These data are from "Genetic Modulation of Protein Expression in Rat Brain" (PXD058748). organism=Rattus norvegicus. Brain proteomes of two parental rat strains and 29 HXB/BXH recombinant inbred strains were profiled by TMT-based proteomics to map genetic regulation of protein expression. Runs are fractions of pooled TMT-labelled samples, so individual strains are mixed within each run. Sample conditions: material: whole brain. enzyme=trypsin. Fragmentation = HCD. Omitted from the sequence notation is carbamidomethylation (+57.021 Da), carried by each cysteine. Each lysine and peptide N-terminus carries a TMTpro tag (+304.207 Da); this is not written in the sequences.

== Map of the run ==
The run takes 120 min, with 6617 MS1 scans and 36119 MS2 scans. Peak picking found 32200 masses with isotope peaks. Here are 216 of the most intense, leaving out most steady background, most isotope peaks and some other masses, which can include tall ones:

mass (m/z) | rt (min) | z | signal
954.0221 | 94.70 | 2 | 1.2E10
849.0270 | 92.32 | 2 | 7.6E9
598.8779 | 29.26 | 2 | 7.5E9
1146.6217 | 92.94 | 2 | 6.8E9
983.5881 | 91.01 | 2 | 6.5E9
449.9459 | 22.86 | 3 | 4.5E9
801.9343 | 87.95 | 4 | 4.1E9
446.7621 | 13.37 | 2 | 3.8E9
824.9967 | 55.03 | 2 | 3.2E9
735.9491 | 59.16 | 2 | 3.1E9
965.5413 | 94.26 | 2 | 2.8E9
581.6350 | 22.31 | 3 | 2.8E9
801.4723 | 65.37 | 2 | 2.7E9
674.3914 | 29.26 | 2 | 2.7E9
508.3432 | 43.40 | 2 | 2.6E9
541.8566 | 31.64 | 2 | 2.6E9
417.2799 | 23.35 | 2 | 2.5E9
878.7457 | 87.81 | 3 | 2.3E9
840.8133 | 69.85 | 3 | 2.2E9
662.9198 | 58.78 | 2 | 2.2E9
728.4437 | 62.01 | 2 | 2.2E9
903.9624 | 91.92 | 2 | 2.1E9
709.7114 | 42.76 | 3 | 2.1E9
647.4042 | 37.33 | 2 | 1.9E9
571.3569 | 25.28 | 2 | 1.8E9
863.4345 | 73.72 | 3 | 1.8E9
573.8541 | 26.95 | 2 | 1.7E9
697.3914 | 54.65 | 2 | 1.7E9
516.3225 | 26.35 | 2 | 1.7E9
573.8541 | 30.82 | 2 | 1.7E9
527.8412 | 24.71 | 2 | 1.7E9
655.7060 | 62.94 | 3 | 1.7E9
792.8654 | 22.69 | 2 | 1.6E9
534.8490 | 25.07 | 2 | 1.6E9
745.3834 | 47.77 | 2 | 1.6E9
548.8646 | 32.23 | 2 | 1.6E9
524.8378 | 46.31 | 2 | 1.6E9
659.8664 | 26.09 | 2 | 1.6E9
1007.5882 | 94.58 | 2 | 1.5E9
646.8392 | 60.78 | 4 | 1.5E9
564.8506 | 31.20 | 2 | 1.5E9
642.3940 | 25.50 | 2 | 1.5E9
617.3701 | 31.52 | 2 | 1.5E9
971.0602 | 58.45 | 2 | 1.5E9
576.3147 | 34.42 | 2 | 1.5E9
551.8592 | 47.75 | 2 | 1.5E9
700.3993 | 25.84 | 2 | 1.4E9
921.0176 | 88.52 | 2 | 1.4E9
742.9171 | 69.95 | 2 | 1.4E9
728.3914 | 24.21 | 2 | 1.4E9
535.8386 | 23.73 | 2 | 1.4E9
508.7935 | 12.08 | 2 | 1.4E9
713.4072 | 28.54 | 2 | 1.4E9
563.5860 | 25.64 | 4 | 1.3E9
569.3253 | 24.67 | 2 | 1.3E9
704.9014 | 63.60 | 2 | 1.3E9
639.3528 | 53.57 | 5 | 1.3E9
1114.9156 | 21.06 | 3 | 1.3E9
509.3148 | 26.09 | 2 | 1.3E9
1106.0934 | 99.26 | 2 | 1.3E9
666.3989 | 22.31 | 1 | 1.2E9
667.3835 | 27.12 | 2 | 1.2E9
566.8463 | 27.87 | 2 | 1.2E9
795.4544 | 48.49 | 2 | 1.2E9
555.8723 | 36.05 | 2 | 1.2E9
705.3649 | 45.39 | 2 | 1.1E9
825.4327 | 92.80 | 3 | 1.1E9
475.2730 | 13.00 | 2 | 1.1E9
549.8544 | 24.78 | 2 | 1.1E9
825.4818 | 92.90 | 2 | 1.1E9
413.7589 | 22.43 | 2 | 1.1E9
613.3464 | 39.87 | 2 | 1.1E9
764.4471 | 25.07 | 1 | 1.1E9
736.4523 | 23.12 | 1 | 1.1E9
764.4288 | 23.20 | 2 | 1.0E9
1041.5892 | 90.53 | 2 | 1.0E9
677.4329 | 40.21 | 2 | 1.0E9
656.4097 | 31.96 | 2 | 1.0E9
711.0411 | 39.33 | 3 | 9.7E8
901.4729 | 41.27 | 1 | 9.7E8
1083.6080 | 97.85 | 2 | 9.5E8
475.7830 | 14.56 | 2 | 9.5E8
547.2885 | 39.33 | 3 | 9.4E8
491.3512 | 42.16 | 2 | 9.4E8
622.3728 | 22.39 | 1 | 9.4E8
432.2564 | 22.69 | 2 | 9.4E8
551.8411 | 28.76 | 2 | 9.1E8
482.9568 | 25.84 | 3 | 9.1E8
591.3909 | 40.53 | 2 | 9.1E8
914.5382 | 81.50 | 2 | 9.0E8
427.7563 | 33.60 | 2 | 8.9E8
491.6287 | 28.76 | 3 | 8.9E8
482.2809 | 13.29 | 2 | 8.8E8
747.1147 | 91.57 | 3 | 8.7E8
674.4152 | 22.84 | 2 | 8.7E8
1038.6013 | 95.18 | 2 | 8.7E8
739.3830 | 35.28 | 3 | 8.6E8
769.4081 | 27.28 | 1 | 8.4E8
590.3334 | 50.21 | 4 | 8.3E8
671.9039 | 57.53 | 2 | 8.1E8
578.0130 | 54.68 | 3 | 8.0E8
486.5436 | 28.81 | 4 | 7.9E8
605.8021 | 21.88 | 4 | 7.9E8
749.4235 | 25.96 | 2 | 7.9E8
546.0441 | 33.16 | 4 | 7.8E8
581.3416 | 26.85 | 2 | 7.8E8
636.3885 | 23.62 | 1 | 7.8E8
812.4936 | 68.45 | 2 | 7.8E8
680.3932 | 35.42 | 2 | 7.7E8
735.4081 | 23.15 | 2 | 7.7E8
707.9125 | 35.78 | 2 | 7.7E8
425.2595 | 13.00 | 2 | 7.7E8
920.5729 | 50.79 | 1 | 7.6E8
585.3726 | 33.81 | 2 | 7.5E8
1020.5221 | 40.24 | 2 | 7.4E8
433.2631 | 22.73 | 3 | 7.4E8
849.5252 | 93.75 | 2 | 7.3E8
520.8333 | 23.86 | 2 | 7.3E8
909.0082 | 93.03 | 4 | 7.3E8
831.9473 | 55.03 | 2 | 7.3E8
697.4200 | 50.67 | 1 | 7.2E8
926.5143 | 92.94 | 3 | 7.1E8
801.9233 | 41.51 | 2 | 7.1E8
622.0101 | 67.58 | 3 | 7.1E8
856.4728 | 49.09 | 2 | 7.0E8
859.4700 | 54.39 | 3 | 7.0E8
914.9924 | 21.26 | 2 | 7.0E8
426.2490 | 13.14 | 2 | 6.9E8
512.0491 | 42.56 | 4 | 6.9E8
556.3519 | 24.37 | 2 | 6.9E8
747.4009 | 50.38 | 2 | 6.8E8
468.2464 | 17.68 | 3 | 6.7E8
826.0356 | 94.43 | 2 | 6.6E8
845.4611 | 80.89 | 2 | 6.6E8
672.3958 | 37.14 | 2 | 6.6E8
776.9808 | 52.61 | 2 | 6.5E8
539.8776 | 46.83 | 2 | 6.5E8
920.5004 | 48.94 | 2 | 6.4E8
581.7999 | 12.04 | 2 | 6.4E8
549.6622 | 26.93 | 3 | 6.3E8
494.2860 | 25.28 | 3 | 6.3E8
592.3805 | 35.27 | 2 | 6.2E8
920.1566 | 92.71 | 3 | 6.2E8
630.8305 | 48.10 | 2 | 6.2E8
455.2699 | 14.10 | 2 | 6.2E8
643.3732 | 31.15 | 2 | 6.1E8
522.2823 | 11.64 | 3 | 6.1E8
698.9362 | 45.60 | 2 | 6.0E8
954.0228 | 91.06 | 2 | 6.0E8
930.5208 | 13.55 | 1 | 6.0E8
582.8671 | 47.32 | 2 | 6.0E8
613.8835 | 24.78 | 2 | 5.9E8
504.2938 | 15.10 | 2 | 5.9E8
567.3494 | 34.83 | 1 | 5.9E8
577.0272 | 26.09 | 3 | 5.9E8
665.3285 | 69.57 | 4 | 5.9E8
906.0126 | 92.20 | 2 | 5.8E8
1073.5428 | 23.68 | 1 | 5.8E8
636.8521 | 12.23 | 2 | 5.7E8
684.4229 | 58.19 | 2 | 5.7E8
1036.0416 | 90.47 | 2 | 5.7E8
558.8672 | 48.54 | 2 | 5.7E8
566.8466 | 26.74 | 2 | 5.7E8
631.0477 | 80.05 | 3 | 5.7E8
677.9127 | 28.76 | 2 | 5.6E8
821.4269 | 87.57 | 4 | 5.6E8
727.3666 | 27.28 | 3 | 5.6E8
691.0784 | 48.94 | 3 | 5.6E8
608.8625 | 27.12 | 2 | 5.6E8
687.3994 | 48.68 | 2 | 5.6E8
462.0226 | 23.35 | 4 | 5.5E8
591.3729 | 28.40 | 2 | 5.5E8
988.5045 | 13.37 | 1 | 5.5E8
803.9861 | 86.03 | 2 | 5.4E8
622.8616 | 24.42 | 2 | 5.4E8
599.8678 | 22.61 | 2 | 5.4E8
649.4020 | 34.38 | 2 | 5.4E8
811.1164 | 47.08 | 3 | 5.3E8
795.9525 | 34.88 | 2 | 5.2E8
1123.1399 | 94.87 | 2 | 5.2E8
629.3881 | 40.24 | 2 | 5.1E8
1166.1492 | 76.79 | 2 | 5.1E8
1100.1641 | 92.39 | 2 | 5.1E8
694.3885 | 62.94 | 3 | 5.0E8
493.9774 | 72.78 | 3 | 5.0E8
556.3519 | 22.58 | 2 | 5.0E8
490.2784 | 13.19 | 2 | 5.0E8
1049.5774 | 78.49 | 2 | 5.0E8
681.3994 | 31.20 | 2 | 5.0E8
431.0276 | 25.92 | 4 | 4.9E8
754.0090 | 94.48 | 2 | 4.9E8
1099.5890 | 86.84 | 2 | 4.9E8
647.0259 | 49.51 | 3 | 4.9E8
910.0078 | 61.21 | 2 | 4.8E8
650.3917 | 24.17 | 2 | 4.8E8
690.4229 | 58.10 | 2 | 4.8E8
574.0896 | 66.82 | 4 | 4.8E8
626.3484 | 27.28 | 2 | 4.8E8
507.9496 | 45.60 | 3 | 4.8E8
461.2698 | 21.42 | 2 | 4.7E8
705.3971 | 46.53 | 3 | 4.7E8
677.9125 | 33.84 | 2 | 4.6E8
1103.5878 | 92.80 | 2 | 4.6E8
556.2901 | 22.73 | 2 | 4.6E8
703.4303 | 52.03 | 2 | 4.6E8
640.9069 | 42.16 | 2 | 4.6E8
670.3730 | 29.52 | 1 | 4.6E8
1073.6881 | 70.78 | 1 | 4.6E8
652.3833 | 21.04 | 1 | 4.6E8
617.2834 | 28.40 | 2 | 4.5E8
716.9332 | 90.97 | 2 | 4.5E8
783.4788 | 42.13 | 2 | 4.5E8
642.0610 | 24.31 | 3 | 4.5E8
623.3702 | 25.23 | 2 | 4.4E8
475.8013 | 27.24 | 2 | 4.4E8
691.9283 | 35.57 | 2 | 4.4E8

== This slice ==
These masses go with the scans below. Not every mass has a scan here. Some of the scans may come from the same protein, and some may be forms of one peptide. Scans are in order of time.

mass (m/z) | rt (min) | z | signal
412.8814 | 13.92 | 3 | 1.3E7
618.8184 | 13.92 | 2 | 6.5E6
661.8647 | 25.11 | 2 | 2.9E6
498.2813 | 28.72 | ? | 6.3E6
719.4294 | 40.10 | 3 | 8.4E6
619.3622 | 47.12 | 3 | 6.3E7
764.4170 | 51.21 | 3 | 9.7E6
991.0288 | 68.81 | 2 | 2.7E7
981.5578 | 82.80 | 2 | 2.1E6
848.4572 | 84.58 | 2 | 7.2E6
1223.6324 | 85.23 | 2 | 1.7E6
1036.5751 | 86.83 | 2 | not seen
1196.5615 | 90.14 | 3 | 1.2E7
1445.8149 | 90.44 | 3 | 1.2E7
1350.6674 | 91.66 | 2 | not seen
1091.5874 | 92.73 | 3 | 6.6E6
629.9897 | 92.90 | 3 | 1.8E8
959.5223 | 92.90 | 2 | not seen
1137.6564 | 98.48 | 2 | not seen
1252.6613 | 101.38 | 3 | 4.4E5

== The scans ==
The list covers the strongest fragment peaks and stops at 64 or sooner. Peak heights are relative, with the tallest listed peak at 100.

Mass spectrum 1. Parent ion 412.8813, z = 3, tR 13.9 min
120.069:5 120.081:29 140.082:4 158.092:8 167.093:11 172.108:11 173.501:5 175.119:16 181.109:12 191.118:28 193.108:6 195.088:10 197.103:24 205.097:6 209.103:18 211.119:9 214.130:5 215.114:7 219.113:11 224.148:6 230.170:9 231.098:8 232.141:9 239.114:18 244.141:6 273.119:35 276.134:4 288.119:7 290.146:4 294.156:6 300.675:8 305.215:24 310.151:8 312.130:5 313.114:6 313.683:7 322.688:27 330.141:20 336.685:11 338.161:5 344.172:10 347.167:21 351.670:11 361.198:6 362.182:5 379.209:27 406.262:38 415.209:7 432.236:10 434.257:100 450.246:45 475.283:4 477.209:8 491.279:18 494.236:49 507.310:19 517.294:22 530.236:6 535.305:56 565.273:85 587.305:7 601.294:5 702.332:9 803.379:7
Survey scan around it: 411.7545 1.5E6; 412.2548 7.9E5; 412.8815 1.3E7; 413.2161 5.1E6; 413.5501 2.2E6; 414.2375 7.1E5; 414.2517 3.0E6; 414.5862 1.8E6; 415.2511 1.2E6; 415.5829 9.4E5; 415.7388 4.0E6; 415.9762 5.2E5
Fragment assignments: y2 290.146, y3 347.167, y4 494.236, y5 565.273, y6 702.332, y6 2+ 351.670, y7 803.379, b1 434.257, b2 535.305, b3 2+ 336.685, y2-NH3 273.119, y3-NH3 330.141, y4-NH3 477.209, b2-H2O 517.294, a1 406.262, a2 507.310, HA-CO internal 181.109, AF-CO internal 191.118, FG internal 205.097, HA internal 209.103, TH-CO internal 211.119, GR internal 214.130, AF internal 219.113, TH internal 239.114, AFG internal 276.134, THA internal 310.151, FGR internal 361.198, AFGR internal 432.236, imm F 120.081, cleaved tag 305.215
Suggested sequence: ETHAFGRD [confident]
Protein: Ester hydrolase C11orf54 homolog (Q5U2Q3)

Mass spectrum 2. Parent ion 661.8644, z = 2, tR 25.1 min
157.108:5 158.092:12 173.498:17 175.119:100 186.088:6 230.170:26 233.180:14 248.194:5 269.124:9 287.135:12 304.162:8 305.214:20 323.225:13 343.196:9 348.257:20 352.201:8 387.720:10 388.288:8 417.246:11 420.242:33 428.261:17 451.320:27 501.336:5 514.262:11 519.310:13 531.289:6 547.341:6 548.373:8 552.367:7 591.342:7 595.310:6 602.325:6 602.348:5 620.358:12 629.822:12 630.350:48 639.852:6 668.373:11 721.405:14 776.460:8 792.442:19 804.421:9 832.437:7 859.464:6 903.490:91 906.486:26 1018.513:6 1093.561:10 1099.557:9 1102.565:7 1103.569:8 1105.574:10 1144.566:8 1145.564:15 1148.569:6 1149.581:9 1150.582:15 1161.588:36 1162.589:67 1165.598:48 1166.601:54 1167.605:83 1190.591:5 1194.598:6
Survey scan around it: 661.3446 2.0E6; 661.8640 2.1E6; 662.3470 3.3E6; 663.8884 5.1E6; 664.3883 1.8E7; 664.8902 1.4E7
Fragment assignments: y1 175.119, y2 304.162, y3 417.246, y4 531.289, y5 602.325, y7 804.421, y8 903.490, b1 420.242, b2 519.310, b3 620.358, b4 721.405, b5 792.442, b6 906.486, y1-H2O 157.108, y1-NH3 158.092, y2-NH3 287.135, y4-NH3 514.262, b3-H2O 602.348, cleaved tag 305.214
Suggested sequence: DVTTANLER [confident]
Protein: Rap guanine nucleotide exchange factor 3 (Rapgef3, Q9Z1C8)

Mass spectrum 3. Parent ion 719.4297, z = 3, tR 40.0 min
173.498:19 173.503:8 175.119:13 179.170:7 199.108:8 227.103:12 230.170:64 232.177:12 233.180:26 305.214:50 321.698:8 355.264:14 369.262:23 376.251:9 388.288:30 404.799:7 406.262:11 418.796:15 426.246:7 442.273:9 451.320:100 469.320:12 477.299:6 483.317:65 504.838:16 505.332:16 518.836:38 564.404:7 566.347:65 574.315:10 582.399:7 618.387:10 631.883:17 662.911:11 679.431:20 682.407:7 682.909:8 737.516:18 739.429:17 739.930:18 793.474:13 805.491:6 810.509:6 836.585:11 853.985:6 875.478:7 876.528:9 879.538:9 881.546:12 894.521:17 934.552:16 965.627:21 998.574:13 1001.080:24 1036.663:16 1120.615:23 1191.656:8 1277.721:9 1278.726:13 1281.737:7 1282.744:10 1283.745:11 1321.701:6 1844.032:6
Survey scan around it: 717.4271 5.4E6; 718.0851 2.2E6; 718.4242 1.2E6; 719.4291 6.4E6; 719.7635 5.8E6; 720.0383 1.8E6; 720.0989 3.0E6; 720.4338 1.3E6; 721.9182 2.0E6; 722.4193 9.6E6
Fragment assignments: y1 451.320, y2 566.347, y3 679.431, y4 793.474, y5 894.521, y7 1120.615, y8 1191.656, b1 737.516, b1 2+ 369.262, b2 836.585, b2 2+ 418.796, b3 965.627, b3 2+ 483.317, b4 1036.663, b4 2+ 518.836, b6 2+ 631.883, b7 2+ 682.407, b8 2+ 739.429, PE-CO internal 199.108, PE internal 227.103, cleaved tag 305.214, b7 2+ isotope 682.909, b8 2+ isotope 739.930
Suggested sequence: KVEAPETNIDK [confident]
Protein: C3H1-type domain-containing protein (Zc3h11a, A0ABK0LL44)

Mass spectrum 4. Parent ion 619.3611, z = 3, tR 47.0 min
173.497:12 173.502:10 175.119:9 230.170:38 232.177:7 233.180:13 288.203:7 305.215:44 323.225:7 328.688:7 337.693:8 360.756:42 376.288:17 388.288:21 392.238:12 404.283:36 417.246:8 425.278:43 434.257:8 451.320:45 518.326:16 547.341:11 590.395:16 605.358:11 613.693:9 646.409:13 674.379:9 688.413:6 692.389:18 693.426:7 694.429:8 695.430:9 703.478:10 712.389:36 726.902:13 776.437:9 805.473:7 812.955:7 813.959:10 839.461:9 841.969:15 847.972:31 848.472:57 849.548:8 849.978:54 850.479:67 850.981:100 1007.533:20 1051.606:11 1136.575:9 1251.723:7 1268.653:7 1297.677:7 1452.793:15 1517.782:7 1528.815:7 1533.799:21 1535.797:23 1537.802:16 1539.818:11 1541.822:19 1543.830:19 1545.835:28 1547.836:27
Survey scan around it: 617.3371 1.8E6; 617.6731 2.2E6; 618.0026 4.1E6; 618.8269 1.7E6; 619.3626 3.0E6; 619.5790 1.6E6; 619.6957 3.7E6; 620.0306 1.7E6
Fragment assignments: y1 451.320, y3 2+ 360.756, y4 849.548, y4 2+ 425.278, y6 1051.606, y8 1251.723, y10 1452.793, y10 2+ 726.902, b1 404.283, b2 518.326, b3 605.358, b4 692.389, b5 805.473, b7 1007.533, b8 1136.575, y2-NH3 590.395, y3-NH3 703.478, b4-H2O 674.379, a1 376.288, parent-NH3 3+ 613.693, cleaved tag 305.215
Suggested sequence: VNSSLSDELRK [confident]
Protein: ARF GTPase-activating protein GIT1 (Git1, Q9Z272)

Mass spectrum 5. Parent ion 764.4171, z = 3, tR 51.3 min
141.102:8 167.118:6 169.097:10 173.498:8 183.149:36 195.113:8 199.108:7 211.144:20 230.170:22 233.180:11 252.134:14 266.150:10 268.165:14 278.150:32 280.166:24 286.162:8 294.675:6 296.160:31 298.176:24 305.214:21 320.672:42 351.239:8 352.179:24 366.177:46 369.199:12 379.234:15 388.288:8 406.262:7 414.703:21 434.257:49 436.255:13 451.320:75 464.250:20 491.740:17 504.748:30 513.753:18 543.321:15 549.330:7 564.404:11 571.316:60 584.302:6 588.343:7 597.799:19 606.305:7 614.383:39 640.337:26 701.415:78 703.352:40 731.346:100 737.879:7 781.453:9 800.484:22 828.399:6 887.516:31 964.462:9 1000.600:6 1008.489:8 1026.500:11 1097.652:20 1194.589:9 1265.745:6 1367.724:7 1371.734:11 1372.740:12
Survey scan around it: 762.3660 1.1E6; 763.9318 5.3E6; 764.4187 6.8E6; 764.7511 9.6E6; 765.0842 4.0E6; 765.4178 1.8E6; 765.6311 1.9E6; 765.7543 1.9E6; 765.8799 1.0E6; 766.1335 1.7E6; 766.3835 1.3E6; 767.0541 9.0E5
Fragment assignments: y1 451.320, y2 614.383, y3 701.415, y4 800.484, y5 887.516, y6 1000.600, y7 1097.652, y7 2+ 549.330, y9 1265.745, b1 434.257, b2 571.316, b2 2+ 286.162, b3 731.346, b3 2+ 366.177, b4 828.399, b4 2+ 414.703, b6 1026.500, b6 2+ 513.753, b8 1194.589, b8 2+ 597.799, b6-H2O 1008.489, b6-H2O 2+ 504.748, a1 406.262, a2 543.321, a3 703.352, PA-CO internal 141.102, PP-CO internal 167.118, PA internal 169.097, PL-CO internal 183.149, PP internal 195.113, PT internal 199.108, PL internal 211.144, PAP internal 266.150, PPT-H2O internal 278.150, PLS-H2O internal 280.166, PPT internal 296.160, PLS internal 298.176, PAPL internal 379.234, PPTPA internal 464.250, cleaved tag 305.214
Suggested sequence: EHCPPTPAPLSVSYK [confident]
Protein: Similar to CG31653-PA, isoform CRA_a (Bltp3b, A6IFS5)

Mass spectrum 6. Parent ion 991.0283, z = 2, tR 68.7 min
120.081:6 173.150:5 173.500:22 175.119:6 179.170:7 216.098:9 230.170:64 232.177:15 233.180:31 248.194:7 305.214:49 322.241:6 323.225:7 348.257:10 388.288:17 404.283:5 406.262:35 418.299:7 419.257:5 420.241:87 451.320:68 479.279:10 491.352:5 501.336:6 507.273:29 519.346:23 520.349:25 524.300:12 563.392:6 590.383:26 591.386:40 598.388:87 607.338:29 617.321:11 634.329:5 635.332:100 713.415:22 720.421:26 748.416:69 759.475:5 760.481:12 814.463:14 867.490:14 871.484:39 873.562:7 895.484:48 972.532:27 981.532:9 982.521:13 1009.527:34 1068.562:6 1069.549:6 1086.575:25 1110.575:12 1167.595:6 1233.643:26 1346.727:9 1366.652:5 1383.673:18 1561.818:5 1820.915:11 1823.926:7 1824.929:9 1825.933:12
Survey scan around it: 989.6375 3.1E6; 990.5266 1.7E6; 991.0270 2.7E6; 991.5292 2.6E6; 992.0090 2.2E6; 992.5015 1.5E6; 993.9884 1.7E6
Fragment assignments: y1 451.320, y2 598.388, y3 713.415, y4 814.463, y5 871.484, y6 972.532, y7 1086.575, y8 1233.643, y8 2+ 617.321, y9 1346.727, y11 1561.818, b1 420.241, b2 507.273, b3 635.332, b4 748.416, b5 895.484, b6 1009.527, b7 1110.575, b8 1167.595, b10 1383.673, y7-H2O 1068.562, y7-NH3 1069.549, b10-NH3 1366.652, a2 479.279, a3 607.338, a4 720.421, a5 867.490, a6 981.532, parent-NH3 2+ 982.521, SQ internal 216.098, imm F 120.081, cleaved tag 305.214
Suggested sequence: DSQLFNTGTDFK [confident]
Protein: Similar to CG31653-PA, isoform CRA_a (Bltp3b, A6IFS5)

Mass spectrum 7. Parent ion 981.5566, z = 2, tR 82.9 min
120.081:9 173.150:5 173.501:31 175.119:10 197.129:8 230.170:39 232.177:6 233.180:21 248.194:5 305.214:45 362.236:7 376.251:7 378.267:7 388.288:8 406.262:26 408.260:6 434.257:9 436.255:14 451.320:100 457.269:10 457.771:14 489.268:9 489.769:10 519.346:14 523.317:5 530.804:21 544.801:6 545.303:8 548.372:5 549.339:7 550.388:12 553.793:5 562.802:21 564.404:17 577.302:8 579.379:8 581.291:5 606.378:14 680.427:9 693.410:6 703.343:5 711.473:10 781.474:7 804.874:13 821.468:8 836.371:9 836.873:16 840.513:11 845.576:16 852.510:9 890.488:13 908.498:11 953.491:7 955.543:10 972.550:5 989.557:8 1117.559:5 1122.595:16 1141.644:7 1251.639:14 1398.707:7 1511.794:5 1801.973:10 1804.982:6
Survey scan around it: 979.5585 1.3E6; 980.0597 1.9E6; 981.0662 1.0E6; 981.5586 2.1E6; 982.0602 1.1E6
Fragment assignments: y1 451.320, y2 564.404, y3 711.473, y4 840.513, y5 955.543, y7 1141.644, b1 406.262, b2 519.346, b3 606.378, b4 693.410, b5 821.468, b6 908.498, b8 1122.595, b9 1251.639, b10 1398.707, b11 1511.794, b6-H2O 890.488, b7-H2O 989.557, a1 378.267, parent-H2O 2+ 972.550, imm F 120.081, cleaved tag 305.214
Suggested sequence: TLSSQSVDEFLK [confident]
Protein: Cytochrome P450, family 4, subfamily f, polypeptide 39 (Cyp4f17, A0A8J8Y394)

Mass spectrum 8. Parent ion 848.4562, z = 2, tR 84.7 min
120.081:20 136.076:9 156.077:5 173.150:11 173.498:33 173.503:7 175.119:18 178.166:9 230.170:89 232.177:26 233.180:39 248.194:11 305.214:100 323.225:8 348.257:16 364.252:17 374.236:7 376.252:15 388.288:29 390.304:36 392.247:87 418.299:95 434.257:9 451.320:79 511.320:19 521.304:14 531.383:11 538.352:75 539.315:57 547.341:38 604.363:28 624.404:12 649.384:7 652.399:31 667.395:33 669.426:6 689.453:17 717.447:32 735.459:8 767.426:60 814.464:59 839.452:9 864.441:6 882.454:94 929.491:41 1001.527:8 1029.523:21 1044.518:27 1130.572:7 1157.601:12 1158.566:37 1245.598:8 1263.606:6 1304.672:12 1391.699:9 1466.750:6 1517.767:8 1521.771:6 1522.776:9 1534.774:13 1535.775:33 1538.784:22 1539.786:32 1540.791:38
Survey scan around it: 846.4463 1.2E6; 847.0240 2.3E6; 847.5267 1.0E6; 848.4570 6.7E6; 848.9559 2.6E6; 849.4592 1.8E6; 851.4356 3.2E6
Fragment assignments: y1 451.320, y2 538.352, y3 667.395, y4 814.464, y5 929.491, y6 1044.518, y7 1157.601, y8 1304.672, b1 392.247, b2 539.315, b3 652.399, b4 767.426, b5 882.454, b6 1029.523, b7 1158.566, b8 1245.598, y3-H2O 649.384, b2-H2O 521.304, b5-H2O 864.441, a1 364.252, a2 511.320, a3 624.404, a6 1001.527, a7 1130.572, parent-H2O 2+ 839.452, imm F 120.081, cleaved tag 305.214
Suggested sequence: SFLDDFESK [confident]
Protein: WAS/WASL interacting protein family, member 2 (Wipf2, D3ZUD3)

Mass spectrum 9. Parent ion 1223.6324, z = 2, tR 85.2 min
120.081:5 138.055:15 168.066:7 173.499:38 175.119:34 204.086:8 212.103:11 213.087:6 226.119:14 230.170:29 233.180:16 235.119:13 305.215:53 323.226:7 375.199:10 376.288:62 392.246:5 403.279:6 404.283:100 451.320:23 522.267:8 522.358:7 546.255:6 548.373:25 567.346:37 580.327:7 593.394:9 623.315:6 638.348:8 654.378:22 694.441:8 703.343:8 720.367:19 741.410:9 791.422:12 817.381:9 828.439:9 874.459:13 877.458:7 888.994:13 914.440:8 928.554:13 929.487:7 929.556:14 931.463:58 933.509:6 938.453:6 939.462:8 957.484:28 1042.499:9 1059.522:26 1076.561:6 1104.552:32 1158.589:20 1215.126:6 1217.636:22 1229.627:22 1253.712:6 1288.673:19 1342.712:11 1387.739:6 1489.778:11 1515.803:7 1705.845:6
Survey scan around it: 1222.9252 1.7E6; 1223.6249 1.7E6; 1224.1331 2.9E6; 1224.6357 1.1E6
Fragment assignments: y1 175.119, y3 375.199, y4 522.267, y5 623.315, y6 720.367, y8 931.463, y9 1059.522, y10 1158.589, y11 1229.627, y12 1342.712, y13 1489.778, y15 1705.845, b1 404.283, b2 567.346, b3 654.378, b4 741.410, b5 828.439, b6 957.484, b7 1104.552, b8 1217.636, b9 1288.673, b10 1387.739, b11 1515.803, y6-NH3 703.343, y7-NH3 817.381, y8-NH3 914.440, y9-NH3 1042.499, a1 376.288, a6 929.487, a7 1076.561, parent-NH3 2+ 1215.126, PN internal 212.103, QP internal 226.119, PTFAE internal 546.255, imm F 120.081, cleaved tag 305.215
Suggested sequence: VYSSSEFLAVQPNPTFAER [confident]
Protein: non-specific serine/threonine protein kinase (Mast3, A0A8I6A5R8)
Likely also present: STSGPGM(+15.99)PM(+15.99)NWPQFEEWNPDLPHTAAK, charge 3, m/z 1222.59; its peaks: y1 451.320, y2 522.358, b3 580.327, y3 593.394, y4 694.441, b6 791.422, y6 928.554, b7 938.453, y9 1253.712

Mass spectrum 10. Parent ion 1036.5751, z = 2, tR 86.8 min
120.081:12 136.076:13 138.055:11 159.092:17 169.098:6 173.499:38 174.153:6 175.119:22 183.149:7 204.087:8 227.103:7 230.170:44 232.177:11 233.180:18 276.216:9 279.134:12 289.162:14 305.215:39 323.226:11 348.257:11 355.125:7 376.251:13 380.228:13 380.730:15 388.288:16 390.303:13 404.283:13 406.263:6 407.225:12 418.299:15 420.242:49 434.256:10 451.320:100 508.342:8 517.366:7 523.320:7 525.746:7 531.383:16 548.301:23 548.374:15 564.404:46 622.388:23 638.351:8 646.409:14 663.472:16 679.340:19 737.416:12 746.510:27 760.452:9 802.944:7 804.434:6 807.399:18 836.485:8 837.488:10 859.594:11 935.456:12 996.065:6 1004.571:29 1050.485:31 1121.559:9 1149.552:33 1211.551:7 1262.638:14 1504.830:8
Fragment assignments: y1 451.320, y2 564.404, y3 663.472, b1 420.242, b2 548.301, b3 679.340, b4 807.399, b5 935.456, b6 1050.485, b7 1149.552, b8 1262.638, y4-CH4SO 746.510, y5-CH4SO 859.594, a7 1121.559, parent-CH4SO 2+ 1004.571, cleaved tag 305.215
Suggested sequence: DQMQQDVIM(+15.99)VLK [confident]
Protein: Neurobeachin (Nbea, A0A8I6AP41)

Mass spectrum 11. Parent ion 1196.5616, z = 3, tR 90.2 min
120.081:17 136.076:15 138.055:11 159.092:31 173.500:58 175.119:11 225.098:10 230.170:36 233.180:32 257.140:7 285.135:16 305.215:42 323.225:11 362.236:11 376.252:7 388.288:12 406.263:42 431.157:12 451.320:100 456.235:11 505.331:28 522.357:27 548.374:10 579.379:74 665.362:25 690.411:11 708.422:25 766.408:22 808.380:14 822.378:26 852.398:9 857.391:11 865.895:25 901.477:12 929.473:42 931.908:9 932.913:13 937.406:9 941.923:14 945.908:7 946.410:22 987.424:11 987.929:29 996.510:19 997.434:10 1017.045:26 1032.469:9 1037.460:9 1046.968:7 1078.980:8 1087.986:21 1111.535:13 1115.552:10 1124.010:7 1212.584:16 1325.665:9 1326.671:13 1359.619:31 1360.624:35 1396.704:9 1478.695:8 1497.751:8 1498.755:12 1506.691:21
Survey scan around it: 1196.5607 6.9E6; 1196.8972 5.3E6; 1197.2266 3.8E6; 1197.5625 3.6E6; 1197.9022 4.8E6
Fragment assignments: y1 451.320, y2 522.357, y3 579.379, y4 708.422, y6 996.510, y7 1111.535, y8 1212.584, y9 1325.665, y10 1396.704, y11 1497.751, b1 406.263, b2 505.331, b3 665.362, b4 766.408, b5 929.473, b6 1115.552, b8 1359.619, b9 1506.691, b10 2+ 822.378, b11 2+ 865.895, b12 2+ 945.908, y4-H2O 690.411, b13-H2O 2+ 987.424, a5 901.477, a9 1478.695, HS internal 225.098, FH-CO internal 257.140, FH internal 285.135, WED internal 431.157, imm F 120.081, imm Y 136.076, imm W 159.092, cleaved tag 305.215, y9 isotope 1326.671, b8 isotope 1360.624, y11 isotope 1498.755
Suggested sequence: TVCTYWEDFHSCTVTALTDCQEGAK [confident]
Protein: Neuritin (Nrn1, O08957)

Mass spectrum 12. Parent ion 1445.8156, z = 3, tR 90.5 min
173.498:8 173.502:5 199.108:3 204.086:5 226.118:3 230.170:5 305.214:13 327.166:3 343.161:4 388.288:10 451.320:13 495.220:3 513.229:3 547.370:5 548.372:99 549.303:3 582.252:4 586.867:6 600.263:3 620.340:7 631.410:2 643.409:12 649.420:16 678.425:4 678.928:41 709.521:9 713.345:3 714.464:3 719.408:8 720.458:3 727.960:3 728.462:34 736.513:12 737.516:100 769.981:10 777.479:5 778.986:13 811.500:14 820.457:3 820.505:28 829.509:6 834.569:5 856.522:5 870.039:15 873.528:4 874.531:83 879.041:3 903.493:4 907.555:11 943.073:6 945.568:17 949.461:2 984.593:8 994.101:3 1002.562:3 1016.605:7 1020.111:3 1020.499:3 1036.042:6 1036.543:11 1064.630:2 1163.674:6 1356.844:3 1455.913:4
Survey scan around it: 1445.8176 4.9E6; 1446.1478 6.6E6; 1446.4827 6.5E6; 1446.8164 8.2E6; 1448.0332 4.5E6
Fragment assignments: y1 451.320, y2 548.372, y3 649.420, y4 720.458, y5 777.479, y6 874.531, y7 945.568, y8 1016.605, y9 1163.674, b1 737.516, b2 834.569, b6 2+ 586.867, b7 2+ 643.409, b8 1356.844, b8 2+ 678.928, b9 1455.913, b9 2+ 728.462, b10 2+ 778.986, b11 2+ 829.509, b12 2+ 879.041, b13 2+ 907.555, b14 2+ 943.073, b17 2+ 1064.630, y3-H2O 631.410, y6-H2O 856.522, b10-H2O 2+ 769.981, b11-H2O 2+ 820.505, b12-H2O 2+ 870.039, b15-H2O 2+ 984.593, b16-H2O 2+ 1020.111, a1 709.521, PT internal 199.108, APG internal 226.118, PGAT internal 327.166, PTGS internal 343.161, PPPGSL internal 549.303, cleaved tag 305.214
Suggested sequence: KPPPGSLAVTTVGATAAGSGLPTGSTSSIFAAPGATPK [confident]
Protein: Neurobeachin (Nbea, A0A8I6AP41)

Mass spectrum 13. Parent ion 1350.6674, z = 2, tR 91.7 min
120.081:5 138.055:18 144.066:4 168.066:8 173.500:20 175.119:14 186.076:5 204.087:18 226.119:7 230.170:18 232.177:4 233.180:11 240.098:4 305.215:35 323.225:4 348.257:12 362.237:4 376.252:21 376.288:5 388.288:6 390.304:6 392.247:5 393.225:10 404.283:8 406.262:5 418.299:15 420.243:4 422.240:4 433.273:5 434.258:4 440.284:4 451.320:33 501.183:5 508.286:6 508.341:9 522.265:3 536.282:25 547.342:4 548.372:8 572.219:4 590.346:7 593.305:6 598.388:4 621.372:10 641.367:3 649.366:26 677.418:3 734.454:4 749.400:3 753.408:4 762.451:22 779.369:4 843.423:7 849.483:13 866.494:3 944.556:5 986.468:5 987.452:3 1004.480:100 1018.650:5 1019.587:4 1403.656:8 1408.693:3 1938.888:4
Fragment assignments: y1 175.119, y3 393.225, y4 522.265, y5 593.305, y7 779.369, y9 1004.480, y13 1403.656, y18 1938.888, b1 376.252, b2 536.282, b3 649.366, b4 762.451, b5 849.483, b7 1019.587, y9-H2O 986.468, y9-NH3 987.452, b6-H2O 944.556, a1 348.257, a2 508.286, a3 621.372, a4 734.454, PQ internal 226.119, imm F 120.081, cleaved tag 305.215
Suggested sequence: ACLISLGYDIGNDPQGEAEFAR [confident]
Protein: Alpha-actinin-1 (Actn1, Q9Z1P2)

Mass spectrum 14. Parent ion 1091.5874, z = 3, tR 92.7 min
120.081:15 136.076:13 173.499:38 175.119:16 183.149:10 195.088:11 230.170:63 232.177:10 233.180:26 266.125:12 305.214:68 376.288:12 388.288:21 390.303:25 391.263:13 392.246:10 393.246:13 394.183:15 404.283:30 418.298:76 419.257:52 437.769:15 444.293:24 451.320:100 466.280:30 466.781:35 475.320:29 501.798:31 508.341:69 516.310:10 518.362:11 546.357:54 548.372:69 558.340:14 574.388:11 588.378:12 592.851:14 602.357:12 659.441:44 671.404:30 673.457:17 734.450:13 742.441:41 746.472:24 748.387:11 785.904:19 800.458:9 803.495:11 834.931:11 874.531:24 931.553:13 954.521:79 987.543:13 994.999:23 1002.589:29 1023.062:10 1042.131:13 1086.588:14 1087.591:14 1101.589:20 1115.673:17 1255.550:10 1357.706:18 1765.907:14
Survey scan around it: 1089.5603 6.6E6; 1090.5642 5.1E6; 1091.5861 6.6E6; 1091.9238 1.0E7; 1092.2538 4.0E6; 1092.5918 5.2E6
Fragment assignments: y1 451.320, y2 508.341, y3 671.404, y4 742.441, y6 954.521, y7 1101.589, y10 1357.706, b1 418.298, b2 475.320, b3 546.357, b4 659.441, b5 746.472, b6 803.495, b7 874.531, b8 931.553, b9 1002.589, b10 1115.673, b21 2+ 1086.588, a1 390.303, a3 518.362, HG internal 195.088, GAH internal 266.125, HGAQ internal 394.183, imm F 120.081, imm Y 136.076, cleaved tag 305.214
Suggested sequence: LGALSGAGALSLATYGAHGAQFPDAYGK [confident]
Protein: Transmembrane protein 256 (RGD1563438_predicted, A6HFU5)

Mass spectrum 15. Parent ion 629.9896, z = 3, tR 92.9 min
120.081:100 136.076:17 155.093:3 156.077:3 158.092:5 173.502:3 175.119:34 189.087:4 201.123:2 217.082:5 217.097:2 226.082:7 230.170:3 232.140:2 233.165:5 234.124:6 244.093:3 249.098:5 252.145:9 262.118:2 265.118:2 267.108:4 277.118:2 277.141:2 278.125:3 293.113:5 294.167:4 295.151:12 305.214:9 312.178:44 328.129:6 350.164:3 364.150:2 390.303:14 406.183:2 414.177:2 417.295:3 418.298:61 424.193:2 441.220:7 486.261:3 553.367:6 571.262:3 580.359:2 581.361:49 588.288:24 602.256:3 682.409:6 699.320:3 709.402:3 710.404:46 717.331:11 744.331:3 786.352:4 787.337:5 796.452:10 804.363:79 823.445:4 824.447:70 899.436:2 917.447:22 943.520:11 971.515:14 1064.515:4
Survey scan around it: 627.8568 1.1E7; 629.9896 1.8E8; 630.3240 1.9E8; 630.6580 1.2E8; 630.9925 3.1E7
Fragment assignments: y1 175.119, y2 312.178, y3 441.220, y4 588.288, y5 717.331, y6 804.363, y7 917.447, y8 1064.515, b1 418.298, b2 581.361, b3 710.404, b4 824.447, b5 971.515, y1-NH3 158.092, y2-H2O 294.167, y2-NH3 295.151, y3-NH3 424.193, y4-NH3 571.262, y5-H2O 699.320, y5-H2O 2+ 350.164, y6-H2O 786.352, y6-NH3 787.337, y7-H2O 899.436, a1 390.303, a2 553.367, a3 682.409, a4 796.452, a5 943.520, SE-CO internal 189.087, IS internal 201.123, SE internal 217.082, EN-H2O internal 226.082, NF-CO internal 234.124, EN internal 244.093, EH-H2O internal 249.098, NF internal 262.118, YE-CO internal 265.118, EH internal 267.108, EF internal 277.118, YE internal 293.113, SEF internal 364.150, FEH internal 414.177, imm F 120.081, imm Y 136.076, cleaved tag 305.214
Suggested sequence: LYENFISEFEHR [confident]
Protein: 26S proteasome non-ATPase regulatory subunit 13 (Psmd13, B0BN93)

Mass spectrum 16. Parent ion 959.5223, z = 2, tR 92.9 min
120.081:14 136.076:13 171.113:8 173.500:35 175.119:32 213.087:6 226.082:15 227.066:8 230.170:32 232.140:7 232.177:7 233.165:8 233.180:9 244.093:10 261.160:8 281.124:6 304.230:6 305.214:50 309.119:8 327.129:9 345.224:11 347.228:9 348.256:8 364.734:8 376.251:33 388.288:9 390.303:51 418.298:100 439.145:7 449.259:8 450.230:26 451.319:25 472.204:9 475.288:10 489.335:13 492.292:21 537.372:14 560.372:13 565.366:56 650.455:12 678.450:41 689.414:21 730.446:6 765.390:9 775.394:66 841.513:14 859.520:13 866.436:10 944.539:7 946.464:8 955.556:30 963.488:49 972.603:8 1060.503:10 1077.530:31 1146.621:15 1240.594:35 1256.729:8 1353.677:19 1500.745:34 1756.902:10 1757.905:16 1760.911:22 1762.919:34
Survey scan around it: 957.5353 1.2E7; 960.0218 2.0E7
Fragment assignments: y1 175.119, y2 232.140, y3 345.224, y4 492.292, y7 765.390, y8 866.436, y9 963.488, y10 1077.530, y11 1240.594, y12 1353.677, y13 1500.745, b1 418.298, b2 565.366, b3 678.450, b4 841.513, b5 955.556, y9-NH3 946.464, y10-NH3 1060.503, a1 390.303, a2 537.372, a3 650.455, LG internal 171.113, FI-CO internal 233.165, FI internal 261.160, PTSGE internal 472.204, imm F 120.081, imm Y 136.076, cleaved tag 305.214
Suggested sequence: LFIYNPTSGEFLGR [confident]
Protein: Sodium/potassium-transporting ATPase subunit beta-3 (Atp1b3, Q63377)

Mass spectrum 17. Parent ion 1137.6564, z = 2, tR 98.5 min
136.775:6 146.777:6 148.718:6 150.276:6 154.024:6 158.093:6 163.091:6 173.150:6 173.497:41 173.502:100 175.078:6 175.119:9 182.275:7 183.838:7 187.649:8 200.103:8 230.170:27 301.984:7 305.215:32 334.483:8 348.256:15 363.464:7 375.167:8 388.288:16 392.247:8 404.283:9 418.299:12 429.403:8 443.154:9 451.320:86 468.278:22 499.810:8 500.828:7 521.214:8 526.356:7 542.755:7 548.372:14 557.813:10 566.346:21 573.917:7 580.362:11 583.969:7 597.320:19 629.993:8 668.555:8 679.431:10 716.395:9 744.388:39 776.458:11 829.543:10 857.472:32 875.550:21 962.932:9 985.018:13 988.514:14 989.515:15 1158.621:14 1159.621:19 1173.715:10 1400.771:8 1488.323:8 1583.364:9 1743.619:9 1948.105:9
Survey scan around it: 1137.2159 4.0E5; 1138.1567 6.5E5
Fragment assignments: y1 451.320, y2 566.346, y3 679.431, y5 875.550, y8 1173.715, b1 468.278, b2 597.320, b3 744.388, b4 857.472, b5 988.514, b7 1158.621, a3 716.395, cleaved tag 305.215, b5 isotope 989.515, b7 isotope 1159.621
Suggested sequence: YEFLMLGIQPVIDK [confident]
Protein: Dishevelled associated activator of morphogenesis 2 (Daam2, A0A0G2K988)

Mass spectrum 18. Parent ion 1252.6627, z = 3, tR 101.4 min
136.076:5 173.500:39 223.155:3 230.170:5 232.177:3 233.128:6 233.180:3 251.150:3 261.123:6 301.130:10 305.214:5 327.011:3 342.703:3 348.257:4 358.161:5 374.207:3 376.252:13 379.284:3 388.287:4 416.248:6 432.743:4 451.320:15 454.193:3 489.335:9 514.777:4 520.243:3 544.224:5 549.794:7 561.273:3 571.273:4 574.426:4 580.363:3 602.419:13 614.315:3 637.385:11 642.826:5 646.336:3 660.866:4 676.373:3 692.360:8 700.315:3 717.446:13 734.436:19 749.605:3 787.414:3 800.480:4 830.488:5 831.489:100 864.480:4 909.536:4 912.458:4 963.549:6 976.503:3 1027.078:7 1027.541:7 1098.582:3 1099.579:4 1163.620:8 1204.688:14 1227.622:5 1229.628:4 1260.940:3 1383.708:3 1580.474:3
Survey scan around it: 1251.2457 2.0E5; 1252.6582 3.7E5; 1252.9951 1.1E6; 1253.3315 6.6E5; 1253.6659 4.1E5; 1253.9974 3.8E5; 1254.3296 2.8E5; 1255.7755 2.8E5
Fragment assignments: y1 451.320, y2 580.363, y3 637.385, y4 734.436, y5 831.489, y5 2+ 416.248, y8 1204.688, b1 376.252, b2 489.335, b3 602.419, b4 717.446, b5 864.480, b6 1027.541, b7 1098.582, b8 1227.622, b10 1383.708, b5-CH4SO 800.480, b6-CH4SO 963.549, b8-CH4SO 1163.620, a1 348.257, a3 574.426, LH-CO internal 223.155, YP-CO internal 233.128, LH internal 251.150, YP internal 261.123, HY internal 301.130, LDE internal 358.161, PYI internal 374.207, imm Y 136.076, cleaved tag 305.214, b7 isotope 1099.579
Suggested sequence: ALIDM(+15.99)YAEGVADLDEIVLHYPYIPPGEK [confident]
Protein: Glutathione S-transferase alpha-3 (Gsta3, P04904)

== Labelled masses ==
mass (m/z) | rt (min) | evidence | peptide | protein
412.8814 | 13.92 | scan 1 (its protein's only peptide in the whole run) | ETHAFGRD | Ester hydrolase C11orf54 homolog (Q5U2Q3) (rests on one peptide)
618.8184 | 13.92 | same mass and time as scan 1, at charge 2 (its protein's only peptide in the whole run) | ETHAFGRD | Ester hydrolase C11orf54 homolog (Q5U2Q3) (rests on one peptide)
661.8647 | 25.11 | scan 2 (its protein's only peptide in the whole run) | DVTTANLER | Rapgef3 (rests on one peptide)
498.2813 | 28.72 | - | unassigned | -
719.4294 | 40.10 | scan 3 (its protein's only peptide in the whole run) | KVEAPETNIDK | Zc3h11a (rests on one peptide)
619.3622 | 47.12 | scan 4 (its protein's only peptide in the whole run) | VNSSLSDELRK | Git1 (rests on one peptide)
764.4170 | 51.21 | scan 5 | EHCPPTPAPLSVSYK | Bltp3b
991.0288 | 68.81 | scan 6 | DSQLFNTGTDFK | Bltp3b
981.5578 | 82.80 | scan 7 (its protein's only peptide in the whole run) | TLSSQSVDEFLK | Cyp4f17 (rests on one peptide)
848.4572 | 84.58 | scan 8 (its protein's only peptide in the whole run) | SFLDDFESK | Wipf2 (rests on one peptide)
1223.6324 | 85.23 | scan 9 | VYSSSEFLAVQPNPTFAER | Mast3
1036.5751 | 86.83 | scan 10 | DQMQQDVIM(+15.99)VLK | Nbea
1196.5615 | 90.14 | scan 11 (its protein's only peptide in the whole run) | TVCTYWEDFHSCTVTALTDCQEGAK | Nrn1 (rests on one peptide)
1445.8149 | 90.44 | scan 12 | KPPPGSLAVTTVGATAAGSGLPTGSTSSIFAAPGATPK | Nbea
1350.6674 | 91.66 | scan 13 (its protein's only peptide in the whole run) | ACLISLGYDIGNDPQGEAEFAR | Actn1 (rests on one peptide)
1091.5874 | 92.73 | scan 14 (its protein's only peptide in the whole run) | LGALSGAGALSLATYGAHGAQFPDAYGK | Transmembrane protein 256 (A6HFU5) (rests on one peptide)
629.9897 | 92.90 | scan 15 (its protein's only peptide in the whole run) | LYENFISEFEHR | Psmd13 (rests on one peptide)
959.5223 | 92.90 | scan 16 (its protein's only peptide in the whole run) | LFIYNPTSGEFLGR | Atp1b3 (rests on one peptide)
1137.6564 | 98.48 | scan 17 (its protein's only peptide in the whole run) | YEFLMLGIQPVIDK | Daam2 (rests on one peptide)
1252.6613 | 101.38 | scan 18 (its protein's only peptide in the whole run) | ALIDM(+15.99)YAEGVADLDEIVLHYPYIPPGEK | Gsta3 (rests on one peptide)

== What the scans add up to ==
- Scans 5 and 6: 2 peptides of Similar to CG31653-PA, isoform CRA_a (Bltp3b, A6IFS5). These scans cover residues 1087-1101 and 1359-1370 of its 1467 residues.
- Scans 10 and 12: 2 peptides of Neurobeachin (Nbea, A0A8I6AP41). These scans cover residues 1786-1823 and 2591-2602 of its 2956 residues.